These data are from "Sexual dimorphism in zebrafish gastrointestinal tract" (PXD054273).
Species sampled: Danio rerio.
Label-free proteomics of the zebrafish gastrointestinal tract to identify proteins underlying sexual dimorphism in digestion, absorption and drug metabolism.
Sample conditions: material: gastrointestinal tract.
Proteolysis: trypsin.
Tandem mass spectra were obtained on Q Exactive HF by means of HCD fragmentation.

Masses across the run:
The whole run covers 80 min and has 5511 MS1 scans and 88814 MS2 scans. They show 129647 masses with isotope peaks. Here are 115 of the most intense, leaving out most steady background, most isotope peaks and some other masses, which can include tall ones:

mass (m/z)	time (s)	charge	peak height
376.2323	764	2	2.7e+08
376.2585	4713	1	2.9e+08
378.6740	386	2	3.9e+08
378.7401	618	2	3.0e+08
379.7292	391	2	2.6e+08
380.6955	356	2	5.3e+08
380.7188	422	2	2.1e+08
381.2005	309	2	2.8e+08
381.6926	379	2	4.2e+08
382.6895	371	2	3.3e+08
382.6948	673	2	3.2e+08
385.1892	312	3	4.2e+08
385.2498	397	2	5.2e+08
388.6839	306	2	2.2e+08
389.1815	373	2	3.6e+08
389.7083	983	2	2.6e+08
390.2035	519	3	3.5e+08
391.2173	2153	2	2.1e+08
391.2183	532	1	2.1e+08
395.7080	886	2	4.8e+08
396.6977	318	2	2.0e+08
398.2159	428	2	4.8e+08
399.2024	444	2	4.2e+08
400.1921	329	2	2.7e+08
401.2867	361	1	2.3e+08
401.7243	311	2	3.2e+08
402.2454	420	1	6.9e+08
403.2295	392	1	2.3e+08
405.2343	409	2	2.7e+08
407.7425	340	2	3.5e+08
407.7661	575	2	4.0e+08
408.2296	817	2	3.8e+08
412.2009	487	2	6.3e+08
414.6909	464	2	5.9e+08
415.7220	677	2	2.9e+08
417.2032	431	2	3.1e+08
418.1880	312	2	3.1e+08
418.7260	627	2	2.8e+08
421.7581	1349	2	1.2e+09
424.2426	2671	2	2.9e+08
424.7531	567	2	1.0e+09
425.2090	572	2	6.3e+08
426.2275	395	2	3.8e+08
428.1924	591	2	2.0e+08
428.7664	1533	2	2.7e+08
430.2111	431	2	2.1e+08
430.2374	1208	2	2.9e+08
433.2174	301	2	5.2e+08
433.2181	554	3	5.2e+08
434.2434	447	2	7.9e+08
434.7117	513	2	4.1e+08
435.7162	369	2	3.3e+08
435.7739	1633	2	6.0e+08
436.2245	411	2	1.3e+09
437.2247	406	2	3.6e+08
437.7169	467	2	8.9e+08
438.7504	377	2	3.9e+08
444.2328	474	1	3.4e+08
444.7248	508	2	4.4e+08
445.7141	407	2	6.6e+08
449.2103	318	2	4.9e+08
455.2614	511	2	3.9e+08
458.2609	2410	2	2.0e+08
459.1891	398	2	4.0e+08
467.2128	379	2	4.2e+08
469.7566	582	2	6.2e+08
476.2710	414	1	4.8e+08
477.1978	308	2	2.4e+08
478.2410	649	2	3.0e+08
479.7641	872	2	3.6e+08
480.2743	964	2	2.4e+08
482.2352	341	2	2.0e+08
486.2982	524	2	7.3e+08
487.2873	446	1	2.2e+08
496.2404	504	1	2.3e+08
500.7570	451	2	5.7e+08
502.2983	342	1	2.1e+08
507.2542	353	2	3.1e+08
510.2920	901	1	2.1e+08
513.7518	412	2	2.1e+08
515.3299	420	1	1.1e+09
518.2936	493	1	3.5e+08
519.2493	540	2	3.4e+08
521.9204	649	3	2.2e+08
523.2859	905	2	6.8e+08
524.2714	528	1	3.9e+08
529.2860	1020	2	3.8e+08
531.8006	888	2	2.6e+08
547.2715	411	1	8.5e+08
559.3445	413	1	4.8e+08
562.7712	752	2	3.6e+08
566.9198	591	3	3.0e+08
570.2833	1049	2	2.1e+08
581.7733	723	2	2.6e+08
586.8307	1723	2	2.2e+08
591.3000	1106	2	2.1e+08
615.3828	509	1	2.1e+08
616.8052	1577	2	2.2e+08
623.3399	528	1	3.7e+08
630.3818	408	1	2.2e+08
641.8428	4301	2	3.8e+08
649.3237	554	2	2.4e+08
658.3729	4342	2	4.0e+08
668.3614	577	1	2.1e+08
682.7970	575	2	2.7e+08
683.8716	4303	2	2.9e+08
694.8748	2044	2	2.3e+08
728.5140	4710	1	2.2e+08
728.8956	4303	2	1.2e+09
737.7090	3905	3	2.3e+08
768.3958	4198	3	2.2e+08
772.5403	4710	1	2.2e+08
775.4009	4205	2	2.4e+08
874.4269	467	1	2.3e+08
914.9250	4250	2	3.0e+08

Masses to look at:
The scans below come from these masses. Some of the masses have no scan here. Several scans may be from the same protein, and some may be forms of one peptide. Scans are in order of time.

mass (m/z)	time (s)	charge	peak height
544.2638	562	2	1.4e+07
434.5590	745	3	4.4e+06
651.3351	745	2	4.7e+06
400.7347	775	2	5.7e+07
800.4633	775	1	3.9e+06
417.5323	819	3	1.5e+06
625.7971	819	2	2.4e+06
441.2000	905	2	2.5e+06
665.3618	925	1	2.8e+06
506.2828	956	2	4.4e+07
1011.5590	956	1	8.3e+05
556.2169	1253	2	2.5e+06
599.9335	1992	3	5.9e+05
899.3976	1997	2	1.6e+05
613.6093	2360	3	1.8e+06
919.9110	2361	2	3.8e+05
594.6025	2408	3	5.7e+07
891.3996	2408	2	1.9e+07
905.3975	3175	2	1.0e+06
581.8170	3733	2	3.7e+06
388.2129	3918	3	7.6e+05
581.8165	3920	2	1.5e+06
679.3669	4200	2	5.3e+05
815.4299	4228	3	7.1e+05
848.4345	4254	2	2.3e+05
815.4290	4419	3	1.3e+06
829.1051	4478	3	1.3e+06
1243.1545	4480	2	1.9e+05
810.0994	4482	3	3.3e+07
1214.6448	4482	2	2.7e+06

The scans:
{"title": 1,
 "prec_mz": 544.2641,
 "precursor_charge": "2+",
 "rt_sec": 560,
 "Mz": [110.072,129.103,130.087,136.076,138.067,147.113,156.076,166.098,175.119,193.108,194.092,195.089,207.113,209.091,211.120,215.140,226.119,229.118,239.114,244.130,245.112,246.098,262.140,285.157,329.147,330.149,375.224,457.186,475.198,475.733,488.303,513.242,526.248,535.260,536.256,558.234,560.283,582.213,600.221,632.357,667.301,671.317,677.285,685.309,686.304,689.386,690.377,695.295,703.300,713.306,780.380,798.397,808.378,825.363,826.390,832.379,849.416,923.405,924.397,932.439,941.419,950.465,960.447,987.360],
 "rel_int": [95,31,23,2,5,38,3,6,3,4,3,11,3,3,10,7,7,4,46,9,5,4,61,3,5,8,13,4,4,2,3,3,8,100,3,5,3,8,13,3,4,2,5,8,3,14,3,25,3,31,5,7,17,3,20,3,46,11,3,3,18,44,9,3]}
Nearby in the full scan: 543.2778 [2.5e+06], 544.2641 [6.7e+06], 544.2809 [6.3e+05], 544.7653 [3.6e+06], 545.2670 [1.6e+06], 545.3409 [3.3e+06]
Best hit: HTC[Carbamidomethyl]GGSLIDK
Probability: 0.99
Source protein: pancreatic elastase II (ela2l, Q7SZ51)
Ion assignments: 147.113 = y1, 262.140 = y2, 375.224 = y3, 632.357 = y6, 689.386 = y7, 849.416 = y8, 950.465 = y9, 475.733 = y9++, 239.114 = b2, 600.221 = b6, 713.306 = b7, 826.390 = b8, 941.419 = b9, 129.103 = y1-H2O, 130.087 = y1-NH3, 244.130 = y2-H2O, 245.112 = y2-NH3, 582.213 = b6-H2O, 695.295 = b7-H2O, 808.378 = b8-H2O, 923.405 = b9-H2O, 211.120 = a2, 685.309 = a7, 798.397 = a8, 535.260 = parent-H2O++, 229.118 = internal ID, 110.072 = H immonium

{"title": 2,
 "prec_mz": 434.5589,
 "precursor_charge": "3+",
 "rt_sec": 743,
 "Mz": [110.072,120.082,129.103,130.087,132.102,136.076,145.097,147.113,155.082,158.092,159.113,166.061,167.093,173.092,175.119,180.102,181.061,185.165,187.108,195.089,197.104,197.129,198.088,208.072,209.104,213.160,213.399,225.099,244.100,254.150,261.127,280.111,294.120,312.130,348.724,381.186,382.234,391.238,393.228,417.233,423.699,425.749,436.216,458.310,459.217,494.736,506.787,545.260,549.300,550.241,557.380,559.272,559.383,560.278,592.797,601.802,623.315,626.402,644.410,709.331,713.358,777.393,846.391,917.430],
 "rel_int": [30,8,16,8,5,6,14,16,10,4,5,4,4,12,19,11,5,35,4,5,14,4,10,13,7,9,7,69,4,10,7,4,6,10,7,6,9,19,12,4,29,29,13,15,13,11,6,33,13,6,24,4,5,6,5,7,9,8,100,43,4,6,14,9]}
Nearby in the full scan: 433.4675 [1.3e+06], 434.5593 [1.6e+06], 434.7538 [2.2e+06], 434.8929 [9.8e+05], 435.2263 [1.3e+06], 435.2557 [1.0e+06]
Best hit: VLTAAHC[Carbamidomethyl]ISSSR
Probability: 0.99
Source protein: pancreatic elastase II (ela2l, Q7SZ51)
Ion assignments: 175.119 = y1, 436.216 = y4, 549.300 = y5, 709.331 = y6, 846.391 = y7, 423.699 = y7++, 917.430 = y8, 459.217 = y8++, 494.736 = y9++, 545.260 = y10++, 601.802 = y11++, 213.160 = b2, 158.092 = y1-NH3, 592.797 = y11-H2O++, 185.165 = a2, 381.186 = internal TAAH, 110.072 = H immonium

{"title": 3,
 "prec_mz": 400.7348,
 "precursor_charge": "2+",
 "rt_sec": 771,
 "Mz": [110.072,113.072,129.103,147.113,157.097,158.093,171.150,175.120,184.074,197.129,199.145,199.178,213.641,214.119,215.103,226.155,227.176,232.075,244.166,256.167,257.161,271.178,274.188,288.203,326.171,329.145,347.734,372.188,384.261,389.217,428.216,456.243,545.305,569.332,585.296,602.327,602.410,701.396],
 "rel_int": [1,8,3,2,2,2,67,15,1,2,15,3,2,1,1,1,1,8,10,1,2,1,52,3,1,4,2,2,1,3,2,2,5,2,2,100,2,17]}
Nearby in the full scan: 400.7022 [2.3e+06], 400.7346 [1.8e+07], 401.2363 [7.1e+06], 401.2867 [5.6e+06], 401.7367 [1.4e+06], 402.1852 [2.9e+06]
Best hit: VVGGVDVR
Probability: 0.99
Source protein: pancreatic elastase II (ela2l, Q7SZ51)
Ion assignments: 175.120 = y1, 274.188 = y2, 389.217 = y3, 545.305 = y5, 602.327 = y6, 701.396 = y7, 199.145 = b2, 256.167 = b3, 158.093 = y1-NH3, 257.161 = y2-NH3, 372.188 = y3-NH3, 585.296 = y6-NH3, 171.150 = a2, 129.103 = internal VG-CO, 157.097 = internal VG, 214.119 = internal VGG, 215.103 = internal VD, 329.145 = internal GGVD

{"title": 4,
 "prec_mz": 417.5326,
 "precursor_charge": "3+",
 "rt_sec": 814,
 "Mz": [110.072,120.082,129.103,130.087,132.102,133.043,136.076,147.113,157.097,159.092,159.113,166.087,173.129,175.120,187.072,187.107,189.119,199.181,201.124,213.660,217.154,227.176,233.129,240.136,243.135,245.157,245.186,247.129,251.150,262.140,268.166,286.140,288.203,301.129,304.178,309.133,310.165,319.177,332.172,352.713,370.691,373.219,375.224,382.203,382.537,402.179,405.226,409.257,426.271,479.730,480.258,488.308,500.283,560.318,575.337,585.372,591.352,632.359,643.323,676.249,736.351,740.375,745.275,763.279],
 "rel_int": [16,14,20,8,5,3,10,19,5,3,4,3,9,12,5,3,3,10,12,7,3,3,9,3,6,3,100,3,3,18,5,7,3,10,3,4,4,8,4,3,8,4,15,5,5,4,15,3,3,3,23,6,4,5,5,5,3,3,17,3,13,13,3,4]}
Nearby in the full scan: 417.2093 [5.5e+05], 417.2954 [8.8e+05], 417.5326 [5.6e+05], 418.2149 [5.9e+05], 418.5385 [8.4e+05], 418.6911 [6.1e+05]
Compared with scan 1, this peptide measures about 163.06 Da heavier. Recurring here: that scan's y1, y2, y3 and y6. Moved by the same mass: scan 1's b2 to 402.179 (b3 here), b6 to 763.279 (b7 here).
Best hit: YHTC[Carbamidomethyl]GGSLIDK
Probability: 0.99
Source protein: pancreatic elastase II (ela2l, Q7SZ51)
Ion assignments: 147.113 = y1, 262.140 = y2, 375.224 = y3, 488.308 = y4, 575.337 = y5, 632.359 = y6, 301.129 = b2, 402.179 = b3, 676.249 = b6, 763.279 = b7, 129.103 = y1-H2O, 130.087 = y1-NH3, 745.275 = b7-H2O, 110.072 = H immonium, 133.043 = C(cam) immonium, 136.076 = Y immonium

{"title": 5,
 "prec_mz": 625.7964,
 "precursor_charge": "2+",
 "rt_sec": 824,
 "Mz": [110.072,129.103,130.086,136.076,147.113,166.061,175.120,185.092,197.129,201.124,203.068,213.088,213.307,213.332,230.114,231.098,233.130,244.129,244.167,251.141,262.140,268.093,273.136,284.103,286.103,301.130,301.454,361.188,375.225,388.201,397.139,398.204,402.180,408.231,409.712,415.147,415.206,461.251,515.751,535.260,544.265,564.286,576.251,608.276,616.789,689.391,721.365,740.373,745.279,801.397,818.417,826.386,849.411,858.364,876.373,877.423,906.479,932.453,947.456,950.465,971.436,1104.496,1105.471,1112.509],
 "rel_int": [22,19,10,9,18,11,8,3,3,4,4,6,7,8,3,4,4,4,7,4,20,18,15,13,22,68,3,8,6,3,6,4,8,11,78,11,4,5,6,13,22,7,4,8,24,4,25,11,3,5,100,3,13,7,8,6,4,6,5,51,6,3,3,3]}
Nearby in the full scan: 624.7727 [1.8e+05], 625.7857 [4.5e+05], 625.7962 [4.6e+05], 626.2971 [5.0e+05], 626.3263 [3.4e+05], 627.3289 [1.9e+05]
The same neutral mass as scan 4, in a different charge state and at about the same time. Shared peaks include scan 4's b2, b3, y1, y2 and y3.
Best hit: YHTC[Carbamidomethyl]GGSLIDK
Probability: 0.99
Source protein: pancreatic elastase II (ela2l, Q7SZ51)
Ion assignments: 147.113 = y1, 262.140 = y2, 375.225 = y3, 689.391 = y7, 849.411 = y8, 950.465 = y9, 544.265 = y10++, 301.130 = b2, 402.180 = b3, 876.373 = b8, 1104.496 = b10, 129.103 = y1-H2O, 130.086 = y1-NH3, 244.129 = y2-H2O, 932.453 = y9-H2O, 535.260 = y10-H2O++, 745.279 = b7-H2O, 858.364 = b8-H2O, 971.436 = b9-H2O, 273.136 = a2, 616.789 = parent-H2O++, 201.124 = internal SL, 110.072 = H immonium, 136.076 = Y immonium

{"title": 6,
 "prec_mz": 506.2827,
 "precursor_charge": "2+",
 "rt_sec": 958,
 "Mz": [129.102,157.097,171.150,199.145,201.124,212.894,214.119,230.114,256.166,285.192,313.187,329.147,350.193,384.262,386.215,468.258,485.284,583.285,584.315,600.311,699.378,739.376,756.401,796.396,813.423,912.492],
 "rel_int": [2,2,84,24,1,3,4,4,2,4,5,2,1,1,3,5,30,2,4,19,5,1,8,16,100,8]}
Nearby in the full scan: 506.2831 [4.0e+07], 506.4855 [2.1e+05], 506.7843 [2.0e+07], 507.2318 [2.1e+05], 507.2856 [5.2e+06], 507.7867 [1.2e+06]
Relative to scan 3, the neutral mass is about 211.10 Da heavier. The peaks in common include scan 3's b2 and b3. Moved by the same mass: that scan's y1 to 386.215 (y3 here), y2 to 485.284 (y4 here), y3 to 600.311 (y5 here), y5 to 756.401 (y7 here), y6 to 813.423 (y8 here).
Best hit: VVGGVDVRPN
Probability: 0.99
Source protein: pancreatic elastase II (ela2l, Q7SZ51)
Ion assignments: 230.114 = y2, 386.215 = y3, 485.284 = y4, 600.311 = y5, 699.378 = y6, 350.193 = y6++, 756.401 = y7, 813.423 = y8, 912.492 = y9, 199.145 = b2, 256.166 = b3, 313.187 = b4, 468.258 = y4-NH3, 583.285 = y5-NH3, 739.376 = y7-NH3, 796.396 = y8-NH3, 171.150 = a2, 285.192 = a4, 129.102 = internal VG-CO, 157.097 = internal VG, 214.119 = internal VGG, 329.147 = internal GGVD

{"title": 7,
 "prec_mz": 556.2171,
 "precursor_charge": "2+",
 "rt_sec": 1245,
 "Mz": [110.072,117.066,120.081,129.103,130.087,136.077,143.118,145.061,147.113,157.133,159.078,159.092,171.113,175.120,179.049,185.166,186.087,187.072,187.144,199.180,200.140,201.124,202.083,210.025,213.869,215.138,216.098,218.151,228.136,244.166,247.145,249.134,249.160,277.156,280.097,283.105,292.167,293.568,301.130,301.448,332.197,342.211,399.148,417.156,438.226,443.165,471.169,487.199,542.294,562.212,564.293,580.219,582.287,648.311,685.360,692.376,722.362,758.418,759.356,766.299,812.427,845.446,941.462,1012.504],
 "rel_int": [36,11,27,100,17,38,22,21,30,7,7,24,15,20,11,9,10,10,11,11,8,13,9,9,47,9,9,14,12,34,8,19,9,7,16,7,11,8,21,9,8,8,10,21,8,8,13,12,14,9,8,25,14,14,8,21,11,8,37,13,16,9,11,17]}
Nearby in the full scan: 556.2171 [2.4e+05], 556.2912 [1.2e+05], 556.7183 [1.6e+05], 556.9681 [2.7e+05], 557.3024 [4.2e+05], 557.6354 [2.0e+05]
Best hit: SGSNWYHTC[Carbamidomethyl]
Probability: 0.99
Source protein: pancreatic elastase II (ela2l, Q7SZ51)
Ion assignments: 179.049 = y1, 280.097 = y2, 417.156 = y3, 580.219 = y4, 766.299 = y5, 145.061 = b2, 399.148 = y3-H2O, 562.212 = y4-H2O, 117.066 = a2, 110.072 = H immonium, 136.077 = Y immonium, 159.092 = W immonium

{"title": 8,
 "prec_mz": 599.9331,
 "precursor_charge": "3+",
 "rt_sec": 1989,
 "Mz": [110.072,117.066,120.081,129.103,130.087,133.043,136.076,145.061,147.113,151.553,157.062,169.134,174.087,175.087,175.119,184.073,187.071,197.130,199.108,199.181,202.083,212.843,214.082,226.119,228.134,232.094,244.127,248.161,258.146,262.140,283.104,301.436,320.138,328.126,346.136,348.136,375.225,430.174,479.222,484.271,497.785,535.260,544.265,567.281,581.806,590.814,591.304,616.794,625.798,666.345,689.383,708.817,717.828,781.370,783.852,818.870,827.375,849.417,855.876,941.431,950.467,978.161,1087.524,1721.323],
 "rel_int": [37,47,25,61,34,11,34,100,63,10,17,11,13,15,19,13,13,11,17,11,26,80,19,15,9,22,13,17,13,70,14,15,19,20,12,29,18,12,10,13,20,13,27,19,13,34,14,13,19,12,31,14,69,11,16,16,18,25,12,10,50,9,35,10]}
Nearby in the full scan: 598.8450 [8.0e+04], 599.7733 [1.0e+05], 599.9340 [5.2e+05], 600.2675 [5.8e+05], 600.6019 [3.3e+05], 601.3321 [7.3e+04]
Compared with scan 5, the neutral mass is about 547.20 Da heavier. Shared peaks include scan 5's y1, y2, y3, y7, y8, y9 and y10++.
Best hit: SGSNW[Oxidation]YHTC[Carbamidomethyl]GGSLIDK
Probability: 0.90
Source protein: pancreatic elastase II (ela2l, Q7SZ51)
Ion assignments: 147.113 = y1, 262.140 = y2, 375.225 = y3, 689.383 = y7, 849.417 = y8, 950.467 = y9, 1087.524 = y10, 544.265 = y10++, 625.798 = y11++, 783.852 = y13++, 827.375 = y14++, 855.876 = y15++, 145.061 = b2, 232.094 = b3, 346.136 = b4, 129.103 = y1-H2O, 130.087 = y1-NH3, 244.127 = y2-H2O, 535.260 = y10-H2O++, 616.794 = y11-H2O++, 717.828 = y12-H2O++, 214.082 = b3-H2O, 328.126 = b4-H2O, 117.066 = a2, 174.087 = internal SN-CO, 184.073 = internal SN-H2O, 202.083 = internal SN, 258.146 = internal GSL, 110.072 = H immonium, 133.043 = C(cam) immonium, 136.076 = Y immonium

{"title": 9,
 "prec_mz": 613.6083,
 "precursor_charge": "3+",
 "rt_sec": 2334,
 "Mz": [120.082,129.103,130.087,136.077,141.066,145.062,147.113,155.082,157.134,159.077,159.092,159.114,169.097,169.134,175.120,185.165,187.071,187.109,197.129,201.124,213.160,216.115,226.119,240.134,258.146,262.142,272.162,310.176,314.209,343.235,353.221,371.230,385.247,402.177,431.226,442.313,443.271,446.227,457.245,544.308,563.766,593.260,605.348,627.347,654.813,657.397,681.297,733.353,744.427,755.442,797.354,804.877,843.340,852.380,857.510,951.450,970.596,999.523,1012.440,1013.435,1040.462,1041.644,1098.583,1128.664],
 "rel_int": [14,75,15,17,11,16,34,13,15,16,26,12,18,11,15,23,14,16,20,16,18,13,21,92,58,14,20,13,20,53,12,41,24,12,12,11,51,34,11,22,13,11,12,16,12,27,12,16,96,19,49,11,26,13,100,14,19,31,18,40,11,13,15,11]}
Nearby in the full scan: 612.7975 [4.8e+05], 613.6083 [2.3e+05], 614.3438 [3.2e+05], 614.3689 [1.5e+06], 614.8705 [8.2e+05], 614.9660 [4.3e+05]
Best hit: SGSNWYH[Carbamidomethyl]TC[Carbamidomethyl]GGSLIDK
Probability: 0.30
Source protein: pancreatic elastase II (ela2l, Q7SZ51), if the peptide is right
Ion assignments: 147.113 = y1, 262.142 = y2, 145.062 = b2, 129.103 = y1-H2O, 130.087 = y1-NH3, 563.766 = y10-H2O++, 136.077 = Y immonium, 159.092 = W immonium

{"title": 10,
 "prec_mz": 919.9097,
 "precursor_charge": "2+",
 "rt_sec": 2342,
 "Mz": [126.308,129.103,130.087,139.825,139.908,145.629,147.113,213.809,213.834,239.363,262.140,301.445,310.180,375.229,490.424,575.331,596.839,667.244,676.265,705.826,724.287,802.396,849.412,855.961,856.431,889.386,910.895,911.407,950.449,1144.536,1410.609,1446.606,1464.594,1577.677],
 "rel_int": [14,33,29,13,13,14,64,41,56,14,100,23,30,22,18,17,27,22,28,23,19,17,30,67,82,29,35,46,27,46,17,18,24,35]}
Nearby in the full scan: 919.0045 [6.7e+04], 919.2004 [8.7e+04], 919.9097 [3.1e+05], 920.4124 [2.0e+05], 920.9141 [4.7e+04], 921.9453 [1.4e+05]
Against scan 8, this peptide measures about 41.03 Da heavier. Shared peaks include that scan's y1, y2, y3, y8 and y9.
Best hit: SGSNWYH[Carbamidomethyl]TC[Carbamidomethyl]GGSLIDK
Probability: 0.90
Source protein: pancreatic elastase II (ela2l, Q7SZ51)
Ion assignments: 147.113 = y1, 262.140 = y2, 375.229 = y3, 575.331 = y5, 849.412 = y8, 950.449 = y9, 1144.536 = y10, 676.265 = b12++, 1464.594 = b13, 1577.677 = b14, 129.103 = y1-H2O, 130.087 = y1-NH3, 667.244 = b12-H2O++, 1446.606 = b13-H2O, 724.287 = b13-NH3++, 910.895 = parent-H2O++, 911.407 = parent-NH3++

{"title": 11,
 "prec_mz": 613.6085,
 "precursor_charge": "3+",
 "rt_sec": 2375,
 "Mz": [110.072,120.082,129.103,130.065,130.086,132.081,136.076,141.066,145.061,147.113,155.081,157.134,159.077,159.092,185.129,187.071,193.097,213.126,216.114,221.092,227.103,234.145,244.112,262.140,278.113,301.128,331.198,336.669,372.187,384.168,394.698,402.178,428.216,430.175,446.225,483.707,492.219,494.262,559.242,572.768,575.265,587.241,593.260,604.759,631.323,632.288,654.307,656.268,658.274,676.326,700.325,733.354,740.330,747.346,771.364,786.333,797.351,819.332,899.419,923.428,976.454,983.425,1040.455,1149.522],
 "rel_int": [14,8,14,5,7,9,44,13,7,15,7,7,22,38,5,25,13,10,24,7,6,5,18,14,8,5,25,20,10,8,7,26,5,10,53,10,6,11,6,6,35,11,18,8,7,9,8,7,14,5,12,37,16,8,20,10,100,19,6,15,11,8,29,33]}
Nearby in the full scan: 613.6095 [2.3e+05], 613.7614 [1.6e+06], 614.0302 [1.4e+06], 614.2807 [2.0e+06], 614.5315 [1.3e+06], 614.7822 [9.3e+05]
Best hit: SGSNWYH[Carbamidomethyl]TC[Carbamidomethyl]GGSLIDK
Probability: 0.35
Source protein: pancreatic elastase II (ela2l, Q7SZ51), if the peptide is right
Ion assignments: 147.113 = y1, 262.140 = y2, 654.307 = y11++, 747.346 = y12++, 145.061 = b2, 129.103 = y1-H2O, 130.086 = y1-NH3, 110.072 = H immonium, 136.076 = Y immonium, 159.092 = W immonium

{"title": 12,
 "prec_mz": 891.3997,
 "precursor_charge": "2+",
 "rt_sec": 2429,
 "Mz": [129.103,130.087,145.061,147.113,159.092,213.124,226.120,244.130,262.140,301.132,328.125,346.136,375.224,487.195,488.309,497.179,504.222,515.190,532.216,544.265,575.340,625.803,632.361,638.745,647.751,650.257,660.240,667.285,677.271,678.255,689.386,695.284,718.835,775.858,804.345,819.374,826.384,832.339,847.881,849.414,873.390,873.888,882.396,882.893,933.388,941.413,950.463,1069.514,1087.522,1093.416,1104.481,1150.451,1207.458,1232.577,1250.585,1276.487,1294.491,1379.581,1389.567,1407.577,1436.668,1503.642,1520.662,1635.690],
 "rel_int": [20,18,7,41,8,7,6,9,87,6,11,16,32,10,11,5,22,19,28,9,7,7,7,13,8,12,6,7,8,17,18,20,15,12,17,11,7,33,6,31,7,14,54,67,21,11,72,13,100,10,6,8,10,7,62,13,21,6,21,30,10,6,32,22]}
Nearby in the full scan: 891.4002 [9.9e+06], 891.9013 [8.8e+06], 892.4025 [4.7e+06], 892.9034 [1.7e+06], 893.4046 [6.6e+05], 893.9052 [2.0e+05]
Relative to scan 10, this peptide measures about 57.02 Da lighter. Recurring here: that scan's y1, y2, y3, y5, y8 and y9. Shifted by that mass, divided by the ion's charge: that scan's b12++ to 647.751, b13 to 1407.577, b14 to 1520.662, y10 to 1087.522.
Best hit: SGSNWYHTC[Carbamidomethyl]GGSLIDK
Probability: 0.99
Source protein: pancreatic elastase II (ela2l, Q7SZ51)
Ion assignments: 147.113 = y1, 262.140 = y2, 375.224 = y3, 488.309 = y4, 575.340 = y5, 632.361 = y6, 689.386 = y7, 849.414 = y8, 950.463 = y9, 1087.522 = y10, 544.265 = y10++, 1250.585 = y11, 625.803 = y11++, 1436.668 = y12, 718.835 = y12++, 775.858 = y13++, 819.374 = y14++, 847.881 = y15++, 145.061 = b2, 346.136 = b4, 532.216 = b5, 695.284 = b6, 832.339 = b7, 933.388 = b8, 1093.416 = b9, 1207.458 = b11, 1294.491 = b12, 647.751 = b12++, 1407.577 = b13, 1520.662 = b14, 1635.690 = b15, 129.103 = y1-H2O, 130.087 = y1-NH3, 244.130 = y2-H2O, 1069.514 = y10-H2O, 1232.577 = y11-H2O, 328.125 = b4-H2O, 515.190 = b5-NH3, 677.271 = b6-H2O, 678.255 = b6-NH3, 1276.487 = b12-H2O, 638.745 = b12-H2O++, 1389.567 = b13-H2O, 1503.642 = b14-NH3, 504.222 = a5, 667.285 = a6, 804.345 = a7, 1379.581 = a13, 882.396 = parent-H2O++, 882.893 = parent-NH3++, 301.132 = internal NW, 159.092 = W immonium

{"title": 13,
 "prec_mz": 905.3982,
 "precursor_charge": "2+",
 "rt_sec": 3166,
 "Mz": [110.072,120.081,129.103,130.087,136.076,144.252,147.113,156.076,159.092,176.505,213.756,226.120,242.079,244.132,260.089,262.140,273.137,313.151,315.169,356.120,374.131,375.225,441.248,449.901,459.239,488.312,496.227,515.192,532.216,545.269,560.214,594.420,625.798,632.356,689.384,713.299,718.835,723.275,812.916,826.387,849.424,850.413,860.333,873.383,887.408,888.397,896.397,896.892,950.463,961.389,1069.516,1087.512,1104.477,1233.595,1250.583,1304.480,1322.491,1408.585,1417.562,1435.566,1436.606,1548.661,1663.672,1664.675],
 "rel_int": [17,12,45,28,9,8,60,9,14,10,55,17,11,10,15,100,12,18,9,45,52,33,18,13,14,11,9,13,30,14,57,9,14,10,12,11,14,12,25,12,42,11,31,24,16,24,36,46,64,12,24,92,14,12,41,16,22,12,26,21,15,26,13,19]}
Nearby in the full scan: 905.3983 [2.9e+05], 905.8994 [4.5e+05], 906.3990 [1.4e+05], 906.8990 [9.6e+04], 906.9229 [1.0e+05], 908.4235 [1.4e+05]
Relative to scan 12, this peptide measures about 28.00 Da heavier. Recurring here: that scan's y6, y7, y8, y9, y10, y11, y11++ and y12++. Shifted by that mass: that scan's b4 to 374.131, b5 to 560.214, b6 to 723.275, b7 to 860.333, b8 to 961.389.
Best hit: [Formyl]-SGSNWYHTC[Carbamidomethyl]GGSLIDK
Probability: 0.75
Lower-ranked matches: SGS[Formyl]NWYHTC[Carbamidomethyl]GGSLIDK (0.05); S[Formyl]GSNWYHTC[Carbamidomethyl]GGSLIDK (0.05)
Too few site-determining ions to place the modification firmly.
Source protein: pancreatic elastase II (ela2l, Q7SZ51)
Ion assignments, assuming the first: 147.113 = y1, 262.140 = y2, 375.225 = y3, 488.312 = y4, 632.356 = y6, 689.384 = y7, 849.424 = y8, 950.463 = y9, 1087.512 = y10, 1250.583 = y11, 625.798 = y11++, 718.835 = y12++, 260.089 = b3, 374.131 = b4, 560.214 = b5, 723.275 = b6, 860.333 = b7, 961.389 = b8, 1322.491 = b12, 1435.566 = b13, 1548.661 = b14, 1663.672 = b15, 129.103 = y1-H2O, 130.087 = y1-NH3, 244.132 = y2-H2O, 1069.516 = y10-H2O, 242.079 = b3-H2O, 356.120 = b4-H2O, 1304.480 = b12-H2O, 1417.562 = b13-H2O, 532.216 = a5, 896.397 = parent-H2O++, 896.892 = parent-NH3++, 315.169 = internal GGSL, 110.072 = H immonium, 136.076 = Y immonium, 159.092 = W immonium, 1664.675 = b15 isotope

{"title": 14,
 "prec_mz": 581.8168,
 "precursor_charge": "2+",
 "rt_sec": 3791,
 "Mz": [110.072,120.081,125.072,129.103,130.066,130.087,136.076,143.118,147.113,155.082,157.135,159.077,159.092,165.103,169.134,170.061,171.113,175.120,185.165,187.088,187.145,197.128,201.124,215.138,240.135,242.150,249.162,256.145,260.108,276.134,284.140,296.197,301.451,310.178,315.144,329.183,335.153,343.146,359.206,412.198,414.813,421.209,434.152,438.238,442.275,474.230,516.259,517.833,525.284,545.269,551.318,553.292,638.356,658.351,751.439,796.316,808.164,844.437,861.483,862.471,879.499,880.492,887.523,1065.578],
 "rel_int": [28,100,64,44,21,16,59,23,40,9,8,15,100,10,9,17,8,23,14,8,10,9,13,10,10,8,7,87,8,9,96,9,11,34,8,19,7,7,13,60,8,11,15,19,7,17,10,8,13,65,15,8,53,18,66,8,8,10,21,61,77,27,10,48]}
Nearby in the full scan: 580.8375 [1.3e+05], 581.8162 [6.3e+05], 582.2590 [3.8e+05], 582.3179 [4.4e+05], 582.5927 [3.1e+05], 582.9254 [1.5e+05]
Best hit: PWQISLQYK
Probability: 0.99
Source protein: pancreatic elastase II (ela2l, Q7SZ51)
Ion assignments: 147.113 = y1, 310.178 = y2, 438.238 = y3, 551.318 = y4, 638.356 = y5, 751.439 = y6, 879.499 = y7, 1065.578 = y8, 284.140 = b2, 412.198 = b3, 525.284 = b4, 129.103 = y1-H2O, 130.087 = y1-NH3, 421.209 = y3-NH3, 861.483 = y7-H2O, 862.471 = y7-NH3, 256.145 = a2, 201.124 = internal IS, 242.150 = internal QI, 315.144 = internal WQ, 329.183 = internal QIS, 136.076 = Y immonium, 159.092 = W immonium

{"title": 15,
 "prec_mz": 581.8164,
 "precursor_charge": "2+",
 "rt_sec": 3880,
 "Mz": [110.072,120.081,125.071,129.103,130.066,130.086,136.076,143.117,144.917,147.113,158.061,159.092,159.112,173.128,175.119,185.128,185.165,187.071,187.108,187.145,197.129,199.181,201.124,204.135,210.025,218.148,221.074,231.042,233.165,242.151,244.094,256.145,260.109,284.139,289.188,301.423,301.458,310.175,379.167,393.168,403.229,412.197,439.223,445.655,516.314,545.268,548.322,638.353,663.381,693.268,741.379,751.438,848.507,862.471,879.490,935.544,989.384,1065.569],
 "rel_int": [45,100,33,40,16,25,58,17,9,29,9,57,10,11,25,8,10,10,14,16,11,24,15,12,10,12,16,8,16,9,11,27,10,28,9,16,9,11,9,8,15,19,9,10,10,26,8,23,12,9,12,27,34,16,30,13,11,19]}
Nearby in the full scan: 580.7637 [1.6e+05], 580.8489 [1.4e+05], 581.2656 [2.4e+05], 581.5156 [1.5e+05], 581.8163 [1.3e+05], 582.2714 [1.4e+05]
The same precursor as scan 14. Shared peaks include that scan's b2, b3, y1, y2, y5, y6, y7 and y8.
Best hit: PWQISLQYK
Probability: 0.99
Source protein: pancreatic elastase II (ela2l, Q7SZ51)
Ion assignments: 147.113 = y1, 310.175 = y2, 638.353 = y5, 751.438 = y6, 879.490 = y7, 1065.569 = y8, 284.139 = b2, 412.197 = b3, 129.103 = y1-H2O, 130.086 = y1-NH3, 862.471 = y7-NH3, 256.145 = a2, 136.076 = Y immonium, 159.092 = W immonium

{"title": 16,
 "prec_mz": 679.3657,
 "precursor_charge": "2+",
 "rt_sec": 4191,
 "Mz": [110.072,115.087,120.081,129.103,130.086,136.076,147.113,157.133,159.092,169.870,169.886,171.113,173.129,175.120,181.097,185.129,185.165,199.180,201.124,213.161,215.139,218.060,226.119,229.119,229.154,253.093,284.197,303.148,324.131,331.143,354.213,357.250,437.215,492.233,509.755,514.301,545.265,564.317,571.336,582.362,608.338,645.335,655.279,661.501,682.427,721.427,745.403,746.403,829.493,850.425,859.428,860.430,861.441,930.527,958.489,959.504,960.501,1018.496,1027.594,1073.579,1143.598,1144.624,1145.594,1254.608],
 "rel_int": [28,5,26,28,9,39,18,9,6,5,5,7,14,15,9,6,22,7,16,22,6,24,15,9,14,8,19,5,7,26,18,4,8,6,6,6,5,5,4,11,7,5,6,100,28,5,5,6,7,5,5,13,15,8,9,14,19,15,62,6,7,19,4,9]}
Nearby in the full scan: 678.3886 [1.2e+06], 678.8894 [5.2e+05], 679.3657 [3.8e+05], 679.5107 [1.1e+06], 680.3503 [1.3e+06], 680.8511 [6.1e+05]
Best hit: C[Carbamidomethyl]GLPTFPPIVTR
Probability: 0.99
Source protein: pancreatic elastase II (ela2l, Q7SZ51)
Ion assignments: 175.120 = y1, 682.427 = y6, 829.493 = y7, 1027.594 = y9, 514.301 = y9++, 218.060 = b2, 331.143 = b3, 303.148 = a3, 120.081 = F immonium

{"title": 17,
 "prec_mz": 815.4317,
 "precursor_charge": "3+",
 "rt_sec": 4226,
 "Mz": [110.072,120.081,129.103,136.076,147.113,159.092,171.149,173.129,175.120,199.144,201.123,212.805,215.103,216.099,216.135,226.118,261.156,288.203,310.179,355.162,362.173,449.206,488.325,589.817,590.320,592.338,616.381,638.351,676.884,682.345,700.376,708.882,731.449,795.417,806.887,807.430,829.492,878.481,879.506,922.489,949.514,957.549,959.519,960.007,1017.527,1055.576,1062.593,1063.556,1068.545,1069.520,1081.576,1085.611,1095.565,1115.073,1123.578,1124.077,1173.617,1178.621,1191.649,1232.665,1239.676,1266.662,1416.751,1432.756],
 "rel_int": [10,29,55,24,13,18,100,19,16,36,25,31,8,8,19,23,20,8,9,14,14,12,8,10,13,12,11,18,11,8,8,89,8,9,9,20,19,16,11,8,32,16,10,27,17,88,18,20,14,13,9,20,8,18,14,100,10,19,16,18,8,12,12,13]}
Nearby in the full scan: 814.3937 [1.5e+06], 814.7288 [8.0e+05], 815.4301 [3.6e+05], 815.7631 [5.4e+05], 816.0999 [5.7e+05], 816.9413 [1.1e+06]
Best hit: VVGGVDVRPNSWPW[Oxidation]QISLQYK
Probability: 0.35
Source protein: pancreatic elastase II (ela2l, Q7SZ51), if the peptide is right
Ion assignments: 147.113 = y1, 310.179 = y2, 638.351 = y5, 1081.576 = y8, 1178.621 = y9, 589.817 = y9++, 959.519 = y15++, 1123.578 = y19++, 199.144 = b2, 879.506 = b9, 1266.662 = b12, 129.103 = y1-H2O, 1115.073 = y19-NH3++, 1063.556 = b11-NH3, 171.149 = a2, 136.076 = Y immonium, 159.092 = W immonium, 590.320 = y9++ isotope

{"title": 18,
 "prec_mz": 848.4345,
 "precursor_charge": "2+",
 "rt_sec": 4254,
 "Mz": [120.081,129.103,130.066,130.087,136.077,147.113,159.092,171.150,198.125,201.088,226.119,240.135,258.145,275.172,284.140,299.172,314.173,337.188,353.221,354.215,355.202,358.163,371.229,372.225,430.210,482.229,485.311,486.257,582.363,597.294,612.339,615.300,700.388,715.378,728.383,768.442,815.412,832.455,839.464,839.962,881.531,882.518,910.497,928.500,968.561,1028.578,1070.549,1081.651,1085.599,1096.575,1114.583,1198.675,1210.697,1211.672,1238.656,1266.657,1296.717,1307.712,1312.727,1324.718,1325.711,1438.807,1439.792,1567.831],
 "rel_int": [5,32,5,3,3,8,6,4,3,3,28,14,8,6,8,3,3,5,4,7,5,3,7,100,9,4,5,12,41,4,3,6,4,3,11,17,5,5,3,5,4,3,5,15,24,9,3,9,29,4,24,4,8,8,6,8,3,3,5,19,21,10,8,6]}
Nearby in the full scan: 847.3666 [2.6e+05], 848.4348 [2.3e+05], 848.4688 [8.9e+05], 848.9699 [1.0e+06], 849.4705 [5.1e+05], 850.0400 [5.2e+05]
Best hit: unidentified

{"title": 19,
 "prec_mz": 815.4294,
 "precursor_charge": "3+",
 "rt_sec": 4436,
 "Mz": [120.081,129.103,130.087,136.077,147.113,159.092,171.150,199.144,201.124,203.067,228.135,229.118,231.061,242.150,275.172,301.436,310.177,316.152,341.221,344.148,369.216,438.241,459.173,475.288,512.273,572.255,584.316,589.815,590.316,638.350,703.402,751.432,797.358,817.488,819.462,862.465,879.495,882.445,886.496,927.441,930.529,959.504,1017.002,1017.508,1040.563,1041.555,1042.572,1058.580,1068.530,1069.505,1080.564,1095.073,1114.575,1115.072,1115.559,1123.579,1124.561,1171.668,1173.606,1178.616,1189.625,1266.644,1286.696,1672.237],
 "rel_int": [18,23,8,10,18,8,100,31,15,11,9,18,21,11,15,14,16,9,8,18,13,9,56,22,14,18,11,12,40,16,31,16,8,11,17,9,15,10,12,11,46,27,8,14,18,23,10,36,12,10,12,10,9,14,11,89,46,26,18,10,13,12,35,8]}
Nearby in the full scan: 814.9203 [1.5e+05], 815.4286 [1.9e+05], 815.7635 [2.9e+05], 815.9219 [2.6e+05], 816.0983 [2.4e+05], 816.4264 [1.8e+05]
Against scan 14, this peptide measures about 1281.65 Da heavier. Shared peaks include scan 14's y1, y2, y3, y5 and y6.
Best hit: VVGGVDVRPNSWPW[Oxidation]QISLQYK
Probability: 0.55
Lower-ranked matches: VVGGVDVRPNSWP[Oxidation]WQISLQYK (0.20)
Too few site-determining ions to place the modification firmly.
Source protein: pancreatic elastase II (ela2l, Q7SZ51), if the peptide is right
Ion assignments, assuming the first: 147.113 = y1, 310.177 = y2, 438.241 = y3, 638.350 = y5, 751.432 = y6, 1178.616 = y9, 589.815 = y9++, 959.504 = y15++, 1017.002 = y16++, 1095.073 = y18++, 1123.579 = y19++, 199.144 = b2, 879.495 = b9, 1080.564 = b11, 1266.644 = b12, 129.103 = y1-H2O, 130.087 = y1-NH3, 1114.575 = y19-H2O++, 1115.072 = y19-NH3++, 862.465 = b9-NH3, 171.150 = a2, 136.077 = Y immonium, 159.092 = W immonium, 1017.508 = y16++ isotope

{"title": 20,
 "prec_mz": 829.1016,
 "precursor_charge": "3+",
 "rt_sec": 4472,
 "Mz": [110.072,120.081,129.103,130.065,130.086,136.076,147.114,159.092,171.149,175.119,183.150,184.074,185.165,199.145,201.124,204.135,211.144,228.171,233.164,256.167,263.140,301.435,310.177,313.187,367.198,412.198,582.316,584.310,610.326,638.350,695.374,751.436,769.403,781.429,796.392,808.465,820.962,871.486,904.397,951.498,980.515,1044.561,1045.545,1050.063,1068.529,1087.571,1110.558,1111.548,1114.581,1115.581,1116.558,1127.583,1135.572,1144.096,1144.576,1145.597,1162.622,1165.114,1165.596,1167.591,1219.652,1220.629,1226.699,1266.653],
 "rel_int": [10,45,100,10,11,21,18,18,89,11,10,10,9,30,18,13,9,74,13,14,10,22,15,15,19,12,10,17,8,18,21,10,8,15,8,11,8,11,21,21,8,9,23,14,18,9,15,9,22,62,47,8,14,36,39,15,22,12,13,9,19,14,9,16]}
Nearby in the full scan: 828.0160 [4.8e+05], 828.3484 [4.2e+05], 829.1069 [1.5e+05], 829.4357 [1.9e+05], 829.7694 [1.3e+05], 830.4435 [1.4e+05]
Best hit: VVGGVD[Carbamidomethyl]VRPNSWPWQISLQYK
Probability: 0.25
Source protein: pancreatic elastase II (ela2l, Q7SZ51), if the peptide is right
Ion assignments: 147.114 = y1, 310.177 = y2, 638.350 = y5, 751.436 = y6, 1162.622 = y9, 951.498 = y15++, 1115.581 = y18++, 1144.096 = y19++, 199.145 = b2, 256.167 = b3, 313.187 = b4, 584.310 = b6, 129.103 = y1-H2O, 130.086 = y1-NH3, 1145.597 = y9-NH3, 1135.572 = y19-NH3++, 171.149 = a2, 228.171 = a3, 201.124 = internal IS, 412.198 = internal PWQ, 136.076 = Y immonium, 159.092 = W immonium

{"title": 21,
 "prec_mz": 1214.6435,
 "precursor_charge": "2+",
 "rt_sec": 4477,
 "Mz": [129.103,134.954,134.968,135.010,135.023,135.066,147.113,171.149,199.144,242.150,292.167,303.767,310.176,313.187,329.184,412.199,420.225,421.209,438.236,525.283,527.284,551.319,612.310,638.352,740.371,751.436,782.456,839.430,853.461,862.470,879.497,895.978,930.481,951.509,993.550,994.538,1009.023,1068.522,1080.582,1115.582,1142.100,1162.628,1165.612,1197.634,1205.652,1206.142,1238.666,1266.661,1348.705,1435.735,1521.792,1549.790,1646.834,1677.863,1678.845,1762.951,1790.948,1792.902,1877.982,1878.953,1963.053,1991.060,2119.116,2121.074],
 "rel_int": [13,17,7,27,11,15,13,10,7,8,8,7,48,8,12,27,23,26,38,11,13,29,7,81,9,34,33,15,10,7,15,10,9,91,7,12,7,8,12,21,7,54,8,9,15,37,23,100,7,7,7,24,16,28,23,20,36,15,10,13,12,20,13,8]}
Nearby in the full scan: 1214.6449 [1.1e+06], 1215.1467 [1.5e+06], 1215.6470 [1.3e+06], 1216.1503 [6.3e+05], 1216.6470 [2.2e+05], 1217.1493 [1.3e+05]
Against scan 14, the neutral mass is about 1265.65 Da heavier. The peaks in common include scan 14's y1, y2, y3, y4, y5 and y6. Shifted by that mass: scan 14's b2 to 1549.790 (b14 here), b3 to 1677.863 (b15 here), b4 to 1790.948 (b16 here).
Best hit: VVGGVDVRPNSWPWQISLQYK
Probability: 0.99
Source protein: pancreatic elastase II (ela2l, Q7SZ51)
Ion assignments: 147.113 = y1, 310.176 = y2, 438.236 = y3, 551.319 = y4, 638.352 = y5, 751.436 = y6, 1162.628 = y9, 1348.705 = y10, 1435.735 = y11, 1646.834 = y13, 951.509 = y15++, 1009.023 = y16++, 1115.582 = y19++, 199.144 = b2, 313.187 = b4, 527.284 = b6, 782.456 = b8, 879.497 = b9, 993.550 = b10, 1080.582 = b11, 1266.661 = b12, 1549.790 = b14, 1677.863 = b15, 839.430 = b15++, 1790.948 = b16, 895.978 = b16++, 1877.982 = b17, 1991.060 = b18, 2119.116 = b19, 129.103 = y1-H2O, 292.167 = y2-H2O, 420.225 = y3-H2O, 421.209 = y3-NH3, 862.470 = b9-NH3, 930.481 = b17-H2O++, 171.149 = a2, 1238.666 = a12, 1521.792 = a14, 1762.951 = a16, 1963.053 = a18, 1205.652 = parent-H2O++, 1206.142 = parent-NH3++, 242.150 = internal QI, 329.184 = internal QIS, 412.199 = internal PWQ, 525.283 = internal PWQI

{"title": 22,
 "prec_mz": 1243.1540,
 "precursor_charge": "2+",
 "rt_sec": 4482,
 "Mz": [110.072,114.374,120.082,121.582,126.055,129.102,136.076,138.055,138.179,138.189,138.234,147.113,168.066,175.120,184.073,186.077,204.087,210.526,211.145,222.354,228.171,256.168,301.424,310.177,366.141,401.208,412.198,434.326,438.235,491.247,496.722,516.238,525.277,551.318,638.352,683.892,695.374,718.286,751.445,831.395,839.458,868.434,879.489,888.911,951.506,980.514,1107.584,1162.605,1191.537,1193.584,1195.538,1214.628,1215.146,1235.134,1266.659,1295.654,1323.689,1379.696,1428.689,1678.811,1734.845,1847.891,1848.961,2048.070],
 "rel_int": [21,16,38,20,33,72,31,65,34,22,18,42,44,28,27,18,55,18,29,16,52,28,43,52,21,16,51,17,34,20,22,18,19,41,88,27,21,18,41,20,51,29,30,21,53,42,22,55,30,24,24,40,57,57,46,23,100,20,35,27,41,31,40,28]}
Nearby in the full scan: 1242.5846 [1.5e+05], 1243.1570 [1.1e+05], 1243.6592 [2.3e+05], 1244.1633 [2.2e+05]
Relative to scan 21, the neutral mass is about 57.02 Da heavier. Recurring here: scan 21's y1, y2, y3, y4, y5, y6, y9 and y15++. Moved by the same mass: scan 21's b2 to 256.168 (b3 here), b8 to 839.458, b12 to 1323.689, b18 to 2048.070.
Best hit: VVGGVD[Carbamidomethyl]VRPNSWPWQISLQYK
Probability: 0.50
Source protein: pancreatic elastase II (ela2l, Q7SZ51), if the peptide is right
Ion assignments: 147.113 = y1, 310.177 = y2, 438.235 = y3, 551.318 = y4, 638.352 = y5, 751.445 = y6, 879.489 = y7, 1162.605 = y9, 951.506 = y15++, 256.168 = b3, 839.458 = b8, 1323.689 = b12, 1734.845 = b15, 2048.070 = b18, 129.102 = y1-H2O, 228.171 = a3, 412.198 = internal PWQ, 525.277 = internal D[Carbamidomethyl]VRP, 136.076 = Y immonium

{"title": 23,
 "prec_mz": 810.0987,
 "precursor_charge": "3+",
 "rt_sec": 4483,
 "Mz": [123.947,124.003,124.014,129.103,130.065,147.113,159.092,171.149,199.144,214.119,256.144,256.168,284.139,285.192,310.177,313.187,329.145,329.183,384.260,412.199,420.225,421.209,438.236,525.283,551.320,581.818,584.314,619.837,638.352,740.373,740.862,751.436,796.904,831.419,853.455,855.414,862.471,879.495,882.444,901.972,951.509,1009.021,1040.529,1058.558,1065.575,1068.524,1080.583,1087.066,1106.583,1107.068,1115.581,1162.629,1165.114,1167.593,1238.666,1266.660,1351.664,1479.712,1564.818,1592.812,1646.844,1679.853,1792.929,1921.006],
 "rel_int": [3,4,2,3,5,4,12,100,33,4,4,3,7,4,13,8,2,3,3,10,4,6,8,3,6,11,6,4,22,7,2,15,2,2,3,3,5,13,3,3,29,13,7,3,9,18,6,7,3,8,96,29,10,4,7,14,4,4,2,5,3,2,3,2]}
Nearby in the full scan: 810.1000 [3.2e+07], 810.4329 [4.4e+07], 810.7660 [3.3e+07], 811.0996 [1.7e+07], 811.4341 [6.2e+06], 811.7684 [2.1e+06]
Same neutral mass as scan 21, in a different charge state and at about the same time. Recurring here: scan 21's y4, y5, y6, y9, y13, y15++, y16++ and y19++.
Best hit: VVGGVDVRPNSWPWQISLQYK
Probability: 0.99
Source protein: pancreatic elastase II (ela2l, Q7SZ51)
Ion assignments: 147.113 = y1, 310.177 = y2, 438.236 = y3, 551.320 = y4, 638.352 = y5, 751.436 = y6, 1065.575 = y8, 1162.629 = y9, 581.818 = y9++, 1646.844 = y13, 901.972 = y14++, 951.509 = y15++, 1009.021 = y16++, 1058.558 = y17++, 1087.066 = y18++, 1115.581 = y19++, 1165.114 = y20++, 199.144 = b2, 256.168 = b3, 313.187 = b4, 1080.583 = b11, 1266.660 = b12, 129.103 = y1-H2O, 420.225 = y3-H2O, 421.209 = y3-NH3, 1107.068 = y19-NH3++, 171.149 = a2, 285.192 = a4, 1238.666 = a12, 214.119 = internal VGG, 256.144 = internal WP-CO, 284.139 = internal WP, 329.145 = internal GGVD, 329.183 = internal QIS, 412.199 = internal PWQ, 525.283 = internal PWQI, 159.092 = W immonium

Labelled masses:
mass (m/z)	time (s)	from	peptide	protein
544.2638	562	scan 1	HTC[Carbamidomethyl]GGSLIDK	ela2l
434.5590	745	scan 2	VLTAAHC[Carbamidomethyl]ISSSR	ela2l
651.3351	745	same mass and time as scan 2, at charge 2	VLTAAHC[Carbamidomethyl]ISSSR	ela2l
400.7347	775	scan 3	VVGGVDVR	ela2l
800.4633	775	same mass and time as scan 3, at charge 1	VVGGVDVR	ela2l
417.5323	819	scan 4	YHTC[Carbamidomethyl]GGSLIDK	ela2l
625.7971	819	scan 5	YHTC[Carbamidomethyl]GGSLIDK	ela2l
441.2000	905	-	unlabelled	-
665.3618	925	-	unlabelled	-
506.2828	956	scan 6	VVGGVDVRPN	ela2l
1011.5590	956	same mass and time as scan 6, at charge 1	VVGGVDVRPN	ela2l
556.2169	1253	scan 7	SGSNWYHTC[Carbamidomethyl]	ela2l
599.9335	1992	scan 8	SGSNW[Oxidation]YHTC[Carbamidomethyl]GGSLIDK	ela2l
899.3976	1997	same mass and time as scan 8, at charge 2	SGSNW[Oxidation]YHTC[Carbamidomethyl]GGSLIDK	ela2l
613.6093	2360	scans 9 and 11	SGSNWYH[Carbamidomethyl]TC[Carbamidomethyl]GGSLIDK (only a guess)	ela2l, if the peptide is right
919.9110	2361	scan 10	SGSNWYH[Carbamidomethyl]TC[Carbamidomethyl]GGSLIDK	ela2l
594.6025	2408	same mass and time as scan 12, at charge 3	SGSNWYHTC[Carbamidomethyl]GGSLIDK	ela2l
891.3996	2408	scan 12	SGSNWYHTC[Carbamidomethyl]GGSLIDK	ela2l
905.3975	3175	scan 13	[Formyl]-SGSNWYHTC[Carbamidomethyl]GGSLIDK (site uncertain)	ela2l
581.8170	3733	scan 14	PWQISLQYK	ela2l
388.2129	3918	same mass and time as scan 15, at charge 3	PWQISLQYK	ela2l
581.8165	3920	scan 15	PWQISLQYK	ela2l
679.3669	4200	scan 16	C[Carbamidomethyl]GLPTFPPIVTR	ela2l
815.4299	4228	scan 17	VVGGVDVRPNSWPW[Oxidation]QISLQYK (only a guess)	ela2l, if the peptide is right
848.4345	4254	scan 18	unlabelled	-
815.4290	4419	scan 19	VVGGVDVRPNSWPW[Oxidation]QISLQYK (uncertain)	ela2l, if the peptide is right
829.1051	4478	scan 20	VVGGVD[Carbamidomethyl]VRPNSWPWQISLQYK (only a guess)	ela2l, if the peptide is right
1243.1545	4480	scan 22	VVGGVD[Carbamidomethyl]VRPNSWPWQISLQYK (uncertain)	ela2l, if the peptide is right
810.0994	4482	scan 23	VVGGVDVRPNSWPWQISLQYK	ela2l
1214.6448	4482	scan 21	VVGGVDVRPNSWPWQISLQYK	ela2l

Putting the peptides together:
- Scans 1, 2, 3, 4, 5, 6, 7, 8, 10, 12, 13, 14, 15, 16, 21 and 23: 10 peptides of pancreatic elastase II (ela2l, Q7SZ51). These scans cover residues 17-65 and 68-79 of its 267 residues. Scans 9, 11, 17, 19, 20 and 22 may belong here too.